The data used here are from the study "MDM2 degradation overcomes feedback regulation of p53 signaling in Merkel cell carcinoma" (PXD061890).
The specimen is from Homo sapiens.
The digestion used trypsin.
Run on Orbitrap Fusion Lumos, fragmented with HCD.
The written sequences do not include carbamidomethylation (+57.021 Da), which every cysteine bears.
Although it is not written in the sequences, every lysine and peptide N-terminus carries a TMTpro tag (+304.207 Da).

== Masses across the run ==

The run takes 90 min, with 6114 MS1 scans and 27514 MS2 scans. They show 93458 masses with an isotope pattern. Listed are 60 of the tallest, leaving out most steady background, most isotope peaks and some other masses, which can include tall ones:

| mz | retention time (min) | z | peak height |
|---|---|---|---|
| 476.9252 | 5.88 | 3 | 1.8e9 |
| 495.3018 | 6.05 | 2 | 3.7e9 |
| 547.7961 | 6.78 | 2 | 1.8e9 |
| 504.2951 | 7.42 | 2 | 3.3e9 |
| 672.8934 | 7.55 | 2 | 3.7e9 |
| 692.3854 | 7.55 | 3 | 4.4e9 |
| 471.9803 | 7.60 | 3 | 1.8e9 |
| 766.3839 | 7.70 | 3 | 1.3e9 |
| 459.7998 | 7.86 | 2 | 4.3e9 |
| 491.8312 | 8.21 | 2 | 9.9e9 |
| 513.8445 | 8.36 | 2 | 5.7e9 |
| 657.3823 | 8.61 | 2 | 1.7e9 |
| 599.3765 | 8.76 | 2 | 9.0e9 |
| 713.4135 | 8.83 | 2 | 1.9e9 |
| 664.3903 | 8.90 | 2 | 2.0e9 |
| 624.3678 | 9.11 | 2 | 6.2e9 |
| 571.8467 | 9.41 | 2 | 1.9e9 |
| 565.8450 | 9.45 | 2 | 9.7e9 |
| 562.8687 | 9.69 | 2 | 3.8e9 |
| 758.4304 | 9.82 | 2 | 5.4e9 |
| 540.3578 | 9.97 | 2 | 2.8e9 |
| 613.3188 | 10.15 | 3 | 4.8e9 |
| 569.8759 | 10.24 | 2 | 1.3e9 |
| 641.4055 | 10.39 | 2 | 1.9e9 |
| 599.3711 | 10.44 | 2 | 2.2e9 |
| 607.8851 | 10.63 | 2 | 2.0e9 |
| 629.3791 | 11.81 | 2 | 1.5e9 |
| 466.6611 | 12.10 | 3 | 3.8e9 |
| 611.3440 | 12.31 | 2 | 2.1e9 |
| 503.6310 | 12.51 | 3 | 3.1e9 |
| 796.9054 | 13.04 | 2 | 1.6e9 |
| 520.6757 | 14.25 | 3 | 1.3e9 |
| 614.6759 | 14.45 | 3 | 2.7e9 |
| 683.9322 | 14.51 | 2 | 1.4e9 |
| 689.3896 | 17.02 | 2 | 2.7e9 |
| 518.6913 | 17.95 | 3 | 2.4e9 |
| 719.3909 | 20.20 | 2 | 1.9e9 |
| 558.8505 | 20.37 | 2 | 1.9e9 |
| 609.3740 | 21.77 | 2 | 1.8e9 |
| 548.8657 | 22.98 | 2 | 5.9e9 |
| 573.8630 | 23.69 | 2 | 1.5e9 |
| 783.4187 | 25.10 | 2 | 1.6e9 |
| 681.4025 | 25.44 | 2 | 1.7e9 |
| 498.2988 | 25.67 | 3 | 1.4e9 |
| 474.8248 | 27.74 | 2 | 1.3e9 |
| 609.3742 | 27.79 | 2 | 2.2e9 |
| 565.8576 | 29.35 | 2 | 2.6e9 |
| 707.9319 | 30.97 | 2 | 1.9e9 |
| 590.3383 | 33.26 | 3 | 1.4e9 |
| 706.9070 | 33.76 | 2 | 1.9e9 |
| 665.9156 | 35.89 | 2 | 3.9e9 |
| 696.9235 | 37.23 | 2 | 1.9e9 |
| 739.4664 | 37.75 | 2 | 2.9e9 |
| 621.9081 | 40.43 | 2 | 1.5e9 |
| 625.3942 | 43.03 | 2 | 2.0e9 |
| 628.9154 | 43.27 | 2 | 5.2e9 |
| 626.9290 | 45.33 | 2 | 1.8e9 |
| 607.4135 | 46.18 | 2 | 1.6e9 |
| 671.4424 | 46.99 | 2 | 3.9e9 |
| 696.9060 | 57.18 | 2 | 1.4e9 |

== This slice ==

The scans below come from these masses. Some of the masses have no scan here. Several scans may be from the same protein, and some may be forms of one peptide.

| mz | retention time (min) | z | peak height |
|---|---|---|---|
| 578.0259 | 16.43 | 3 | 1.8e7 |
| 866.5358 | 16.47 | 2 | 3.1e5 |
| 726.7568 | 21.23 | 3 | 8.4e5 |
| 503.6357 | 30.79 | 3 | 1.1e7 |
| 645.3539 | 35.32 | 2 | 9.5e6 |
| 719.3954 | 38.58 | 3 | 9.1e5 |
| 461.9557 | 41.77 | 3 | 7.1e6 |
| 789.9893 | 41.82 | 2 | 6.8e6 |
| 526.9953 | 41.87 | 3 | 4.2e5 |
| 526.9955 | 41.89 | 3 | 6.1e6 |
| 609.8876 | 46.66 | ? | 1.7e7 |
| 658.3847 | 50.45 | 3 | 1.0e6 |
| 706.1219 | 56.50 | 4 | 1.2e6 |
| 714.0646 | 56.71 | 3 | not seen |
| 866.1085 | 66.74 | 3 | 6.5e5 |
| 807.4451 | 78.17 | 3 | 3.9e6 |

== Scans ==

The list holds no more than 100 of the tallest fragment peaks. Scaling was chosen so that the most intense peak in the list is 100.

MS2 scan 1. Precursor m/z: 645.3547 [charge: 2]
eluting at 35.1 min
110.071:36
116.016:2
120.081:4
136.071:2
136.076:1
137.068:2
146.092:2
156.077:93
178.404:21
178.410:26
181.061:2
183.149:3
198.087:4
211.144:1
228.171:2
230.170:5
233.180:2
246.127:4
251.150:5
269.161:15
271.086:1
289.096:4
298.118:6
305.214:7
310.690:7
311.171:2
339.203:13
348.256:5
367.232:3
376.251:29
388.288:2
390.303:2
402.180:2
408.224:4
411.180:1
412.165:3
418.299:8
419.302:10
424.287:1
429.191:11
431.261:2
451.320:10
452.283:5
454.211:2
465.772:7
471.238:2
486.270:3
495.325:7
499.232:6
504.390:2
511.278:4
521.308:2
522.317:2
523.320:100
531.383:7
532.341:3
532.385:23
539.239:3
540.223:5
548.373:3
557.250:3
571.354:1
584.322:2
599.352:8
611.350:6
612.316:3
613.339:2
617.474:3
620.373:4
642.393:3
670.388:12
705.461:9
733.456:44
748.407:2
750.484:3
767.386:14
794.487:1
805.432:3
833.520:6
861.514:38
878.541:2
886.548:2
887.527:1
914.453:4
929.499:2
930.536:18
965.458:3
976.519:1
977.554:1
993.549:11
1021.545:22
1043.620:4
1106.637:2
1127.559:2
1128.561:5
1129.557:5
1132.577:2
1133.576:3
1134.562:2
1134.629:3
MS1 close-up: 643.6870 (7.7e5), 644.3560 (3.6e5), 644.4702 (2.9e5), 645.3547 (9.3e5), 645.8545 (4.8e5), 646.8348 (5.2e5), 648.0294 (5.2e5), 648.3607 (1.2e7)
Peak labels: 156.077 is y1 +H, 269.161 is y2 +I, 429.191 is y3 +C, 557.250 is y4 +Q, 767.386 is y6 +PL, 914.453 is y7 +F, 376.251 is b1 +A, 523.320 is b2 +F, 620.373 is b3 +P, 733.456 is b4 +L, 861.514 is b5 +Q, 1021.545 is b6 +C, 1134.629 is b7 +I, 251.150 is y2-18, 411.180 is y3-18, 539.239 is y4-18, 540.223 is y4-17, 348.256 is a1, 495.325 is a2, 705.461 is a4, 833.520 is a5, 993.549 is a6, 1106.637 is a7, 183.149 is int PL-28, 211.144 is int PL, 289.096 is int QC, 339.203 is int PLQ, 402.180 is int LQC, 486.270 is int FPLQ, 499.232 is int PLQC, 612.316 is int PLQCI, 110.071 is Imm-H, 120.081 is Imm-F, 305.214 is intact tag
Best match: AFPLQCIH (0.99)
Source protein: Kinesin-like protein KIF21A (KIF21A, Q7Z4S6)

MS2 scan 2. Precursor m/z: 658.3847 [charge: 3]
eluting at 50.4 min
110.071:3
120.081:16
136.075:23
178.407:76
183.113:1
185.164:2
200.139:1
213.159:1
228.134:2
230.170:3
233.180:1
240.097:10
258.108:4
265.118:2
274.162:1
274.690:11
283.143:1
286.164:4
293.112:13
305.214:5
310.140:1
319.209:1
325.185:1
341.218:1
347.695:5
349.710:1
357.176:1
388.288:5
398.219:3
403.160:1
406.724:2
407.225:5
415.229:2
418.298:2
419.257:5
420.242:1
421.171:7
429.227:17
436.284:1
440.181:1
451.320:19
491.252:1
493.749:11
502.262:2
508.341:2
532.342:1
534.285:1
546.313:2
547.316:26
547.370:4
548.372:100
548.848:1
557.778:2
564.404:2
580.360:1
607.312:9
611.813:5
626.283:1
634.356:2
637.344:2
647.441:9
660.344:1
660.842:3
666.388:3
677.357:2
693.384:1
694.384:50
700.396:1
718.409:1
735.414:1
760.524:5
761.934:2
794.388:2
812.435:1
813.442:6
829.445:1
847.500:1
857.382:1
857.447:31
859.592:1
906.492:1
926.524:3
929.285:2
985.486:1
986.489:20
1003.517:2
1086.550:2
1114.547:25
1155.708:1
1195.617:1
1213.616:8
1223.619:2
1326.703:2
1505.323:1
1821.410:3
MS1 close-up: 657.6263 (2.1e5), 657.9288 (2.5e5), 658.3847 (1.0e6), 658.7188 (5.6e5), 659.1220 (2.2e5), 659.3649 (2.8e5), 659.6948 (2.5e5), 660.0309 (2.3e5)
Peak labels: 451.320 is y1 +K, 548.372 is y2 +P, 274.690 is y2(2+), 647.441 is y3 +V, 760.524 is y4 +L, 859.592 is y5 +V, 419.257 is b1 +N, 547.316 is b2 +Q, 694.384 is b3 +F, 857.447 is b4 +Y, 986.489 is b5 +E, 1114.547 is b6 +Q, 1213.616 is b7 +V, 1326.703 is b8 +L, 677.357 is b3-17, 666.388 is a3, 1086.550 is a6, 185.164 is int VL-28, 200.139 is int QV-28, 213.159 is int VL, 228.134 is int QV, 240.097 is int EQ-18, 258.108 is int EQ, 265.118 is int YE-28, 293.112 is int YE, 341.218 is int QVL, 357.176 is int EQV, 403.160 is int YEQ-18, 421.171 is int YEQ, 440.181 is int FYE, 120.081 is Imm-F, 136.075 is Imm-Y, 305.214 is intact tag
Best match: NQFYEQVLVPK (0.99)
Source protein: Threonylcarbamoyladenosine tRNA methylthiotransferase (CDKAL1, Q5VV42)

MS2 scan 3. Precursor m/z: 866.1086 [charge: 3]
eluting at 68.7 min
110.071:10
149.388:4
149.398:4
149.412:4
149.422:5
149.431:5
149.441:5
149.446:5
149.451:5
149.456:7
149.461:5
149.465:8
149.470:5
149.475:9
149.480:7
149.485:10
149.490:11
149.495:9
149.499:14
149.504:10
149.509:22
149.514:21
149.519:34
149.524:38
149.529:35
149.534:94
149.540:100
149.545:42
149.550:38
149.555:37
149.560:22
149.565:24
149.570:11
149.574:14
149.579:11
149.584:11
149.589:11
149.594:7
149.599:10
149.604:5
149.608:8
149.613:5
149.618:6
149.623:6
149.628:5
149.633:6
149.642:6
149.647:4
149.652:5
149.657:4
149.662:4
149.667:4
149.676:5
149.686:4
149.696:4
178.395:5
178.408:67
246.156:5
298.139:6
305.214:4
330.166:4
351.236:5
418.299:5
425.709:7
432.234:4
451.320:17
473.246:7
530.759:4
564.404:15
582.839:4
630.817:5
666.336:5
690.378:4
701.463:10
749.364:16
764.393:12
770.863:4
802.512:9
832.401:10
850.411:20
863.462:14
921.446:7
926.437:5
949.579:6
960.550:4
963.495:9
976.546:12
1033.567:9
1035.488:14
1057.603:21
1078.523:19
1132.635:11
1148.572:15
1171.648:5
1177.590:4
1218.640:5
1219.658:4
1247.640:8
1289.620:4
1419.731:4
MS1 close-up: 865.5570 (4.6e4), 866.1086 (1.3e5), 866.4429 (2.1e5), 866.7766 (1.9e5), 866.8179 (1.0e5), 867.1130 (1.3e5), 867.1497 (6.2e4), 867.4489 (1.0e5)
Peak labels: 246.156 is y2 +AR, 690.378 is y6, 425.709 is y7(2+) +C, 921.446 is y8 +A, 1035.488 is y9 +N, 1148.572 is y10 +I, 1247.640 is y11 +V, 1419.731 is y13 +TA, 749.364 is b4, 850.411 is b5 +T, 963.495 is b6 +L, 1078.523 is b7 +D, 1177.590 is b8 +V, 832.401 is b5-18, 305.214 is intact tag
Best match: EEGETLDVTAVINACTLTEAR (0.90)
Source protein: Kinesin-like protein KIF21A (KIF21A, Q7Z4S6)

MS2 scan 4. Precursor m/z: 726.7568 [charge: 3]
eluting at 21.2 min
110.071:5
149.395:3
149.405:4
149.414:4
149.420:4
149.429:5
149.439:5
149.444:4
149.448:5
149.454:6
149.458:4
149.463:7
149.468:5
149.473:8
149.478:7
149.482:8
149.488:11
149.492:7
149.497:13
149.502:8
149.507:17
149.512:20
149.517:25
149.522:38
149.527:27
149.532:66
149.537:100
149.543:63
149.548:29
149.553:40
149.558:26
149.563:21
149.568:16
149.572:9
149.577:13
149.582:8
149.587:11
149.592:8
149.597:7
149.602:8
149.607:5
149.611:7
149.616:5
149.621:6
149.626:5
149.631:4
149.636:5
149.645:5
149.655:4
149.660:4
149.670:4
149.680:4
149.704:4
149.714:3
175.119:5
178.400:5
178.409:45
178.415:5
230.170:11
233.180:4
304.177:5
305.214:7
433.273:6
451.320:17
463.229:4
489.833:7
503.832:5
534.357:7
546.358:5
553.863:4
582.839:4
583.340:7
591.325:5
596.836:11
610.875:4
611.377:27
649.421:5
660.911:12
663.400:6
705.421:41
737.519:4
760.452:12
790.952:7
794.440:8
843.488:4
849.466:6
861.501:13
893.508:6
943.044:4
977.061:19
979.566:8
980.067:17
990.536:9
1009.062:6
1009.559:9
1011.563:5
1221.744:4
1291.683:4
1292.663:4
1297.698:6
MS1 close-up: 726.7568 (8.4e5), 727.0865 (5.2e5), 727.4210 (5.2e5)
Peak labels: 451.320 is y1 +K, 737.519 is b1 +K, 489.833 is b3(2+) +LQ, 553.863 is b4(2+) +Q, 1221.744 is b5 +D, 611.377 is b5(2+), 660.911 is b6(2+) +V, 790.952 is b8(2+) +ME, 534.357 is y2-64, 663.400 is y3-64, 794.440 is y4-64, 893.508 is y5-64, 705.421 is prec-64(3+), 305.214 is intact tag
Best match: KLQQDVMEM[+15.9949]K (0.75) / KLQQDVM[+15.9949]EMK (0.15)
Source protein: Kinesin-like protein KIF21A (KIF21A, Q7Z4S6)

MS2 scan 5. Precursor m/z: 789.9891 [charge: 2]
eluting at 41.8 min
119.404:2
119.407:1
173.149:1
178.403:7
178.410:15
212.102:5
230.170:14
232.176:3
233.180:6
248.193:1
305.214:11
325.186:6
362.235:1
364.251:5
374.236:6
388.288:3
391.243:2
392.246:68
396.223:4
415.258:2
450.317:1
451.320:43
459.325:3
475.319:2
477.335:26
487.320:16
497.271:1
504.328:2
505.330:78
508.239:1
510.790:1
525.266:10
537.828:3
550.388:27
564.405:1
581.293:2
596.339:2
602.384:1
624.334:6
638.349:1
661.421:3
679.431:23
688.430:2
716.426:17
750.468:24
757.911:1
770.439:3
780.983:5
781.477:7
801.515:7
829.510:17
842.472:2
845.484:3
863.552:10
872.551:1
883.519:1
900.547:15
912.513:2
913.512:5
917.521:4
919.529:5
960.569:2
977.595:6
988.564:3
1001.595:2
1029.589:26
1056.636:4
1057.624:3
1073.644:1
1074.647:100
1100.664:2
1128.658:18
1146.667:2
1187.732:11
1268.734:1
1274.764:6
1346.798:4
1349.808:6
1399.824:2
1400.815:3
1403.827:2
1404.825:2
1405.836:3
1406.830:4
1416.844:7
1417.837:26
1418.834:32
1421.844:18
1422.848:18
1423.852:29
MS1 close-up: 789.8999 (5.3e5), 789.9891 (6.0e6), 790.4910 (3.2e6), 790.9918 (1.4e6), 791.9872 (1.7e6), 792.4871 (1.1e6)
Peak labels: 451.320 is y1 +K, 550.388 is y2 +V, 679.431 is y3 +E, 750.468 is y4 +A, 863.552 is y5 +L, 977.595 is y6 +N, 1074.647 is y7 +P, 537.828 is y7(2+), 1187.732 is y8 +I, 392.246 is b1 +S, 505.330 is b2 +I, 602.384 is b3 +P, 716.426 is b4 +N, 829.510 is b5 +L, 900.547 is b6 +A, 1029.589 is b7 +E, 1128.658 is b8 +V, 661.421 is y3-18, 960.569 is y6-17, 1056.636 is y7-18, 1057.624 is y7-17, 487.320 is b2-18, 883.519 is b6-17, 364.251 is a1, 477.335 is a2, 688.430 is a4, 801.515 is a5, 872.551 is a6, 1001.595 is a7, 1100.664 is a8, 780.983 is prec-18(2+), 781.477 is prec-17(2+), 212.102 is int PN, 325.186 is int IPN, 396.223 is int PNLA, 525.266 is int PNLAE, 624.334 is int PNLAEV, 305.214 is intact tag
Best match: SIPNLAEVK (0.99)
Source protein: Protein deacetylase HDAC6 (HDAC6, Q9UBN7)

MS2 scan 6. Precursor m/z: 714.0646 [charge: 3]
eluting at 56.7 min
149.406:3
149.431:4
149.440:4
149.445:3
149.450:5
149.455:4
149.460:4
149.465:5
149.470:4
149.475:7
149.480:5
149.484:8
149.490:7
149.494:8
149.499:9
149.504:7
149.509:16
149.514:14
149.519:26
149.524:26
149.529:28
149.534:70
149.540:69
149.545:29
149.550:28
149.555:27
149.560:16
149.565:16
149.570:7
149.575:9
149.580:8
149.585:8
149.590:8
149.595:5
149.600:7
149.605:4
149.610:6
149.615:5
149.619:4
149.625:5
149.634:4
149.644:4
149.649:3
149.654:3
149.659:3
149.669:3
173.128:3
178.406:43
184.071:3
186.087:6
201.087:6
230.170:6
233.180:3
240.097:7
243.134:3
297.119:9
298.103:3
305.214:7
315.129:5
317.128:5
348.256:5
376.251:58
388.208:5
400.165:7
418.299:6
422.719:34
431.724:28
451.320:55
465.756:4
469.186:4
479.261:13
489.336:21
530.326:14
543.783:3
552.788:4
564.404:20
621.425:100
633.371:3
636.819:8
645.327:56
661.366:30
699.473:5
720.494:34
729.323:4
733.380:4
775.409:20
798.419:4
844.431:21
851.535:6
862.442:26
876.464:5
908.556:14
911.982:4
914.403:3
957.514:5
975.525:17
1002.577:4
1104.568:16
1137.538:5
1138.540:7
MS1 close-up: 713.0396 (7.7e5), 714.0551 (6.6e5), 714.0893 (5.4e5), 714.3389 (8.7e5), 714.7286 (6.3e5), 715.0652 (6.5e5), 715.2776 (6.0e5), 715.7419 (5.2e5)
Peak labels: 451.320 is y1 +K, 564.404 is y2 +L, 621.425 is y3 +G, 720.494 is y4 +V, 851.535 is y5 +M, 908.556 is y6 +G, 376.251 is b1 +A, 530.326 is b3 +PG, 661.366 is b4 +M, 775.409 is b5 +N, 862.442 is b6 +S, 975.525 is b7 +L, 1104.568 is b8 +E, 844.431 is b6-18, 957.514 is b7-18, 348.256 is a1, 633.371 is a4, 297.119 is int EQG-18, 315.129 is int EQG, 317.128 is int QGM, 400.165 is int PGMN, 305.214 is intact tag
Best match: APGMNSLEQGMVGLK (0.99)
Source protein: YTH domain-containing family protein 1 (YTHDF1, Q9BYJ9)

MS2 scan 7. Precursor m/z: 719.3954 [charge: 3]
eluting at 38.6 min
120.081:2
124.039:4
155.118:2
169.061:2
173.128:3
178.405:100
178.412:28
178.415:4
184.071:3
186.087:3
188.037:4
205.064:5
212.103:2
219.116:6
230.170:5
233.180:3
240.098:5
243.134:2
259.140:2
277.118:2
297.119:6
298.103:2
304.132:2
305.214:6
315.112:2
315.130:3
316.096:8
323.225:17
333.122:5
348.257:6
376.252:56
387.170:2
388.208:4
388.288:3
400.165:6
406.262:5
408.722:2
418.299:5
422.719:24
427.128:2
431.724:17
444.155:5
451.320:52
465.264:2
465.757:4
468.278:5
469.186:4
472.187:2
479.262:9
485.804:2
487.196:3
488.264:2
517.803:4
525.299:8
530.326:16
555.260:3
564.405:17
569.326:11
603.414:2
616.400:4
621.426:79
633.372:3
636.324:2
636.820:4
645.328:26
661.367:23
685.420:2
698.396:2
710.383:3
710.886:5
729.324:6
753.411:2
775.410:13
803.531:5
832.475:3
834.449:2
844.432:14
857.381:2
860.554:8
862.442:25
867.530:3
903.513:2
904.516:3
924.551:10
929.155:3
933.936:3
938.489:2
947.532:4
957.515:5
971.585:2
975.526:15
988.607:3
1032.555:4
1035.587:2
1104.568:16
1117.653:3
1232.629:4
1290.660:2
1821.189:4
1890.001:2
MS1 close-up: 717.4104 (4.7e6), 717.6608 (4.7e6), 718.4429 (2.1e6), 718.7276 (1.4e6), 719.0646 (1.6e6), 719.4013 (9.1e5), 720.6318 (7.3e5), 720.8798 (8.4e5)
Against scan 6, this peptide measures about 15.99 Da heavier. The peaks in common include that scan's b4, b5, b6, b7, b8, y1, y2 and y3. Shifted by that mass: that scan's y5 to 867.530, y6 to 924.551.
Peak labels: 451.320 is y1 +K, 564.405 is y2 +L, 621.426 is y3 +G, 867.530 is y5 +M[+15.9949]V, 924.551 is y6 +G, 376.252 is b1 +A, 530.326 is b3 +PG, 661.367 is b4 +M, 775.410 is b5 +N, 862.442 is b6 +S, 975.526 is b7 +L, 1104.568 is b8 +E, 1232.629 is b9 +Q, 603.414 is y3-18, 803.531 is y5-64, 860.554 is y6-64, 988.607 is y7-64, 1035.587 is y7-17, 1117.653 is y8-64, 844.432 is b6-18, 957.515 is b7-18, 348.257 is a1, 633.372 is a4, 834.449 is a6, 947.532 is a7, 186.087 is int QG, 205.064 is int GM[+15.9949], 243.134 is int LE, 297.119 is int EQG-18, 304.132 is int GM[+15.9949]V, 315.112 is int MNS-18, 315.130 is int EQG, 333.122 is int MNS, 400.165 is int PGMN, 487.196 is int PGMNS, 305.214 is intact tag
Best match: APGMNSLEQGM[+15.9949]VGLK (0.99)
Source protein: YTH domain-containing family protein 1 (YTHDF1, Q9BYJ9)

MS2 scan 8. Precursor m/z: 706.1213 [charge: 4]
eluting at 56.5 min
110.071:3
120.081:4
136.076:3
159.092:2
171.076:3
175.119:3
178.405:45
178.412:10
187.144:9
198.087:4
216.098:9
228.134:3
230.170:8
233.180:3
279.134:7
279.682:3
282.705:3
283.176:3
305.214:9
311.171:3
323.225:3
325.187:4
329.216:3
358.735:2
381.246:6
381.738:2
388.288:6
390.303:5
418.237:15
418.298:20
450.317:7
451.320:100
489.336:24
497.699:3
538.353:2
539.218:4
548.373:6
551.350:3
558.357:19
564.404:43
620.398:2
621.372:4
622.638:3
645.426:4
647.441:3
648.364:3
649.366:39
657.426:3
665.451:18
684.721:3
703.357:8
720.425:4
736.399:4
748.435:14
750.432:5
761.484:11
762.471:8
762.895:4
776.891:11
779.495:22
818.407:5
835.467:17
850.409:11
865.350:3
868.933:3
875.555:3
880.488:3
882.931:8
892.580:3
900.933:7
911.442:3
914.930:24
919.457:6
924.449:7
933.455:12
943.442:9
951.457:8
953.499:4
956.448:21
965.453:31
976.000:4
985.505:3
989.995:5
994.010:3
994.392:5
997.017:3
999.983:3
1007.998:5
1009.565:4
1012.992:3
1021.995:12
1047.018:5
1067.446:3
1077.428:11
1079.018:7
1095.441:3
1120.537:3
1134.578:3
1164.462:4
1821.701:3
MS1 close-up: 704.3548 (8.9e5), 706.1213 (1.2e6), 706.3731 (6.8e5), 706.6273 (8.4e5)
Peak labels: 451.320 is y1 +K, 564.404 is y2 +L, 282.705 is y2(2+), 665.451 is y3 +T, 779.495 is y4 +N, 892.580 is y5 +L, 994.010 is y14(2+), 418.298 is b1 +I, 489.336 is b2 +A, 649.366 is b3 +C, 748.435 is b4 +V, 835.467 is b5 +S, 1134.578 is b8 +PSD, 703.357 is b10(2+) +RD, 776.891 is b11(2+) +F, 850.409 is b12(2+) +M[+15.9949], 914.930 is b13(2+) +E, 965.453 is b14(2+) +T, 1021.995 is b15(2+) +L, 1079.018 is b16(2+) +N, 647.441 is y3-18, 761.484 is y4-18, 762.471 is y4-17, 381.246 is y4-18(2+), 381.738 is y4-17(2+), 875.555 is y5-17, 985.505 is y14-17(2+), 956.448 is b14-18(2+), 1012.992 is b15-18(2+), 1120.537 is b17-18(2+), 390.303 is a1, 621.372 is a3, 198.087 is int NT-18, 216.098 is int NT, 228.134 is int LN, 120.081 is Imm-F, 305.214 is intact tag
Best match: IACVSPSDRDFM[+15.9949]ETLNTLK (0.99)
Source protein: Kinesin-like protein KIF21A (KIF21A, Q7Z4S6) (or a close relative)

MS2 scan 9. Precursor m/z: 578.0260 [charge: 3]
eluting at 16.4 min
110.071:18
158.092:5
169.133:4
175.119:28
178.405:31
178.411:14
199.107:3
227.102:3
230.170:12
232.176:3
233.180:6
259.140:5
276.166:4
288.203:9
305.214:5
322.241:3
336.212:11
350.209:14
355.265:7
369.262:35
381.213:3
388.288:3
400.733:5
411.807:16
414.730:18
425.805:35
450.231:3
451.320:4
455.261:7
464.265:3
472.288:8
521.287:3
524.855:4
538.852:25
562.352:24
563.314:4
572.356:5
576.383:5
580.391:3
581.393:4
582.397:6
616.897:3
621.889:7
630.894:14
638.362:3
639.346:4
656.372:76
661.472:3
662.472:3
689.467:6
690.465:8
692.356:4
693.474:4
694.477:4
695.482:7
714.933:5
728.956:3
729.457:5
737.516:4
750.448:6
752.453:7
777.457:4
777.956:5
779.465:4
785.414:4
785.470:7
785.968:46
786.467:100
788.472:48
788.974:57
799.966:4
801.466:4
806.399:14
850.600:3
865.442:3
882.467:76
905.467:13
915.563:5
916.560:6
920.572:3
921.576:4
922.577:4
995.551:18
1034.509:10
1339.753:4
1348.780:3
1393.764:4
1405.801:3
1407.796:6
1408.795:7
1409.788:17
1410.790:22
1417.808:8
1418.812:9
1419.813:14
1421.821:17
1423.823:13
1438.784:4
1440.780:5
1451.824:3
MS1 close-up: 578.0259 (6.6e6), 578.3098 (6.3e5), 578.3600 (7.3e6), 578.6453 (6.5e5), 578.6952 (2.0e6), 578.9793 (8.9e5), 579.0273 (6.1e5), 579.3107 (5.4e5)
Peak labels: 175.119 is y1 +R, 276.166 is y2 +T, 472.288 is y4 +PV, 656.372 is y6 +PS, 785.414 is y7 +E, 882.467 is y8 +P, 995.551 is y9 +I, 737.516 is b1 +K, 369.262 is b1(2+), 850.600 is b2 +I, 425.805 is b2(2+), 538.852 is b4(2+) +PE, 630.894 is b6(2+) +PS, 728.956 is b8(2+) +PV, 158.092 is y1-17, 259.140 is y2-17, 455.261 is y4-17, 638.362 is y6-18, 639.346 is y6-17, 865.442 is y8-17, 621.889 is b6-18(2+), 381.213 is int PSPV, 305.214 is intact tag, 729.457 is b8(2+)+i
Best match: KIPEPSPVTR (0.99)
Source protein: Kinesin-like protein KIF21A (KIF21A, Q7Z4S6)
Another precursor seems to contribute: SLGHEVNELTSSR, charge 3, m/z 578.31; its peaks: 450.231 is y4, 562.352 is b3, 563.314 is y5, 692.356 is y6, 806.399 is y7, 905.467 is y8, 1034.509 is y9

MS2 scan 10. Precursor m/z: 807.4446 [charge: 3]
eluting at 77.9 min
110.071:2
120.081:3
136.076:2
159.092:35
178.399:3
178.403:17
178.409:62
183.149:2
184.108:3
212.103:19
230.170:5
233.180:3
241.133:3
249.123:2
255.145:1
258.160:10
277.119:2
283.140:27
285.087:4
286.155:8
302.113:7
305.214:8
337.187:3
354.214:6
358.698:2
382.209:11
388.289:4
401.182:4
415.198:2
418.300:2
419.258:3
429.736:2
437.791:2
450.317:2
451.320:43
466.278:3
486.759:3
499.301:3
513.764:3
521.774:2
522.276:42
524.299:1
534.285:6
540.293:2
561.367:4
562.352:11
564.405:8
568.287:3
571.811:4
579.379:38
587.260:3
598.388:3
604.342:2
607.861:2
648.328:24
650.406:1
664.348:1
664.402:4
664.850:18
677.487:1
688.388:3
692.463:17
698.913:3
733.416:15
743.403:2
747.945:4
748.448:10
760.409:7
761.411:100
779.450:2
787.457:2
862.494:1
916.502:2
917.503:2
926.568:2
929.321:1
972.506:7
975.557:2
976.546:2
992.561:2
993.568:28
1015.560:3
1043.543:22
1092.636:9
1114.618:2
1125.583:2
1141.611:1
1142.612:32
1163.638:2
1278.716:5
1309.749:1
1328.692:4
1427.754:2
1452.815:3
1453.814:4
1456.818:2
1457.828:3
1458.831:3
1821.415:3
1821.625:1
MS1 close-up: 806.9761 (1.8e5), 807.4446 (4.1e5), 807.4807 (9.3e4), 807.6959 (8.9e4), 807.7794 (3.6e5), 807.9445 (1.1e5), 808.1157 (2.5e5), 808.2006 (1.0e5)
Peak labels: 451.320 is y1 +K, 579.379 is y2 +Q, 692.463 is y3 +I, 993.568 is y5 +WD, 1092.636 is y6 +V, 1278.716 is y7 +W, 419.258 is b1 +N, 534.285 is b2 +D, 648.328 is b3 +N, 761.411 is b4 +I, 972.506 is b6 +PN, 1043.543 is b7 +A, 1142.612 is b8 +V, 1328.692 is b9 +W, 1427.754 is b10 +V, 561.367 is y2-18, 562.352 is y2-17, 975.557 is y5-18, 976.546 is y5-17, 743.403 is b4-18, 1125.583 is b8-17, 733.416 is a4, 1114.618 is a8, 184.108 is int PN-28, 212.103 is int PN, 258.160 is int VW-28, 283.140 is int PNA, 286.155 is int VW, 302.113 is int WD, 382.209 is int PNAV, 401.182 is int VWD, 415.198 is int WDI, 568.287 is int PNAVW, 587.260 is int WVWD, 159.092 is Imm-W, 305.214 is intact tag
Best match: NDNIPNAVWVWDIQK (0.99)
Source protein: WD repeat-containing protein WRAP73 (WRAP73, Q9P2S5)

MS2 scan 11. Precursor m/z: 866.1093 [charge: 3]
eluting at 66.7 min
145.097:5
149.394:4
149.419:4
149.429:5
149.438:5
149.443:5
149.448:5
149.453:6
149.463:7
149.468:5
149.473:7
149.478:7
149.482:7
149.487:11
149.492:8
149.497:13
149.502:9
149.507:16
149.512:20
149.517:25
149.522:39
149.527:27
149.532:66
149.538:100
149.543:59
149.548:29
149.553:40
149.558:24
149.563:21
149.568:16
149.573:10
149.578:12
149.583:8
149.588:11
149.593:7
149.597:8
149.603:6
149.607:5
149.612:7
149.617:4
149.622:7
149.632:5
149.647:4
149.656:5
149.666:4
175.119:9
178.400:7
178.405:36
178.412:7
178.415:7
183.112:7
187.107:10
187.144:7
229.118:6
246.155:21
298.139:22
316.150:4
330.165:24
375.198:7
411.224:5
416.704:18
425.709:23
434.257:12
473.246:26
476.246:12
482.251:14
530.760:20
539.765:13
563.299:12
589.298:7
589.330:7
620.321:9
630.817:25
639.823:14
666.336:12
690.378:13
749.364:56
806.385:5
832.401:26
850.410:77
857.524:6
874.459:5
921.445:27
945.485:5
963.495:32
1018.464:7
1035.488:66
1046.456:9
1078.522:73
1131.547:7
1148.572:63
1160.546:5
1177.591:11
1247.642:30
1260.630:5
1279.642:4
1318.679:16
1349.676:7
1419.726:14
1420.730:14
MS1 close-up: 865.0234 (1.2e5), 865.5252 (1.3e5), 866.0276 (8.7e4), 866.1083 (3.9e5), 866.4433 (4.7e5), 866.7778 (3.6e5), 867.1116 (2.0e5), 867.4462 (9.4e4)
Same precursor as scan 3, but 2 min earlier. The peaks in common include scan 3's y2, y6, y7(2+), y8, y9, y10, y11 and y13.
Peak labels: 175.119 is y1 +R, 246.155 is y2 +A, 375.198 is y3 +E, 476.246 is y4 +T, 589.330 is y5 +L, 690.378 is y6 +T, 425.709 is y7(2+) +C, 921.445 is y8 +A, 1035.488 is y9 +N, 1148.572 is y10 +I, 1247.642 is y11 +V, 1318.679 is y12 +A, 1419.726 is y13 +T, 434.257 is b1 +E, 563.299 is b2 +E, 620.321 is b3 +G, 749.364 is b4 +E, 850.410 is b5 +T, 963.495 is b6 +L, 1078.522 is b7 +D, 1177.591 is b8 +V, 1349.676 is b10 +TA, 416.704 is y7-18(2+), 1018.464 is y9-17, 1131.547 is y10-17, 832.401 is b5-18, 945.485 is b6-18, 1260.630 is b9-18, 298.139 is int DVT-18, 316.150 is int DVT, 330.165 is int TLD, 1420.730 is y13+i
Best match: EEGETLDVTAVINACTLTEAR (0.99)
Source protein: Kinesin-like protein KIF21A (KIF21A, Q7Z4S6)

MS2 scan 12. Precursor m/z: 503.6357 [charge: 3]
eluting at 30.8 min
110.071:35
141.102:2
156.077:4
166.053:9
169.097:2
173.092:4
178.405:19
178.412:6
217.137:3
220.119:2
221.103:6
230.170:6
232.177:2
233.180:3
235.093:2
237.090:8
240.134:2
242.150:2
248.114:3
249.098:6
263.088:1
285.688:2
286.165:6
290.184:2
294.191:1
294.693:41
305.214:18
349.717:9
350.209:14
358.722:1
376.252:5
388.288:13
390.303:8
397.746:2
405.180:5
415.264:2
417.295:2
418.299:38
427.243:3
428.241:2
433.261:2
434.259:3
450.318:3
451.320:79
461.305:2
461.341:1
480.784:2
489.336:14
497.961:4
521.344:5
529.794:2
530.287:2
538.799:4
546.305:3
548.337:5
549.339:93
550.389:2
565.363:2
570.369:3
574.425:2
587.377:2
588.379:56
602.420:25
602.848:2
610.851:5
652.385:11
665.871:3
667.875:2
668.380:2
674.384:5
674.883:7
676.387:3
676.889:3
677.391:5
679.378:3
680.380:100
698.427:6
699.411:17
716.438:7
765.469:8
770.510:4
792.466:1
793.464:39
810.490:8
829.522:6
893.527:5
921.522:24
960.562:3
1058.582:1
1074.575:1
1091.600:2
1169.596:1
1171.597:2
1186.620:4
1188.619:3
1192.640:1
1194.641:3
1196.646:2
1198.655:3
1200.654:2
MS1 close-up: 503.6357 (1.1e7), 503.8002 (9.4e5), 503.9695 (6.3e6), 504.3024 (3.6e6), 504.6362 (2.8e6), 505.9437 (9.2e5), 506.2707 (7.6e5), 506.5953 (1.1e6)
Peak labels: 451.320 is y1 +K, 588.379 is y2 +H, 294.693 is y2(2+), 716.438 is y3 +Q, 358.722 is y3(2+), 829.522 is y4 +L, 415.264 is y4(2+), 960.562 is y5 +M, 480.784 is y5(2+), 1091.600 is y6 +M, 546.305 is y6(2+), 418.299 is b1 +L, 549.339 is b2 +M, 680.380 is b3 +M, 793.464 is b4 +L, 921.522 is b5 +Q, 1058.582 is b6 +H, 529.794 is b6(2+), 570.369 is y2-18, 698.427 is y3-18, 699.411 is y3-17, 350.209 is y3-17(2+), 1074.575 is y6-17, 390.303 is a1, 521.344 is a2, 652.385 is a3, 765.469 is a4, 893.527 is a5, 497.961 is prec-17(3+), 235.093 is int MM-28, 242.150 is int LQ, 263.088 is int MM, 110.071 is Imm-H, 305.214 is intact tag
Best match: LMMLQHK (0.99)
Source protein: Kinesin-like protein KIF21A (KIF21A, Q7Z4S6)

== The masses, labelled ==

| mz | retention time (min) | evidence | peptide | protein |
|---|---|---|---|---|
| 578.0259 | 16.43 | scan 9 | KIPEPSPVTR | KIF21A |
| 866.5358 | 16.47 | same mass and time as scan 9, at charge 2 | KIPEPSPVTR | KIF21A |
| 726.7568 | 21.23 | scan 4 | KLQQDVMEM[+15.9949]K (site uncertain) | KIF21A |
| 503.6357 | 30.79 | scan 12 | LMMLQHK | KIF21A |
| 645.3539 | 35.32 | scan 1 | AFPLQCIH | KIF21A |
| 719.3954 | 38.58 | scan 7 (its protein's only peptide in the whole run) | APGMNSLEQGM[+15.9949]VGLK | YTHDF1 (rests on one peptide) |
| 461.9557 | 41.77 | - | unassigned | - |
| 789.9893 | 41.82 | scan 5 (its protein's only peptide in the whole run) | SIPNLAEVK | HDAC6 (rests on one peptide) |
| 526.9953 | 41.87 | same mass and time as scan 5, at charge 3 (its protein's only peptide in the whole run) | SIPNLAEVK | HDAC6 (rests on one peptide) |
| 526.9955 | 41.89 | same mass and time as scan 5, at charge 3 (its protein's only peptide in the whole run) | SIPNLAEVK | HDAC6 (rests on one peptide) |
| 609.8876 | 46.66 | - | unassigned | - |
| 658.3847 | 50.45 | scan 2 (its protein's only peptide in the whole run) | NQFYEQVLVPK | CDKAL1 (rests on one peptide) |
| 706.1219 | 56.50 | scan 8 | IACVSPSDRDFM[+15.9949]ETLNTLK | KIF21A (or a close relative) |
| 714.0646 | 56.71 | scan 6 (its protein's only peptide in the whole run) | APGMNSLEQGMVGLK | YTHDF1 (rests on one peptide) |
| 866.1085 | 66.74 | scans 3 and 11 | EEGETLDVTAVINACTLTEAR | KIF21A |
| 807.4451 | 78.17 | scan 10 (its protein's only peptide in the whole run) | NDNIPNAVWVWDIQK | WRAP73 (rests on one peptide) |

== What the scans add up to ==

- Scans 1, 3, 4, 8, 9, 11 and 12: 6 peptides of Kinesin-like protein KIF21A (KIF21A, Q7Z4S6). These scans cover residues 345-363, 682-688, 758-767, 1018-1038, 1234-1243 and 1334-1341 of its 1674 residues. 1 of the peptides could also come from a close relative.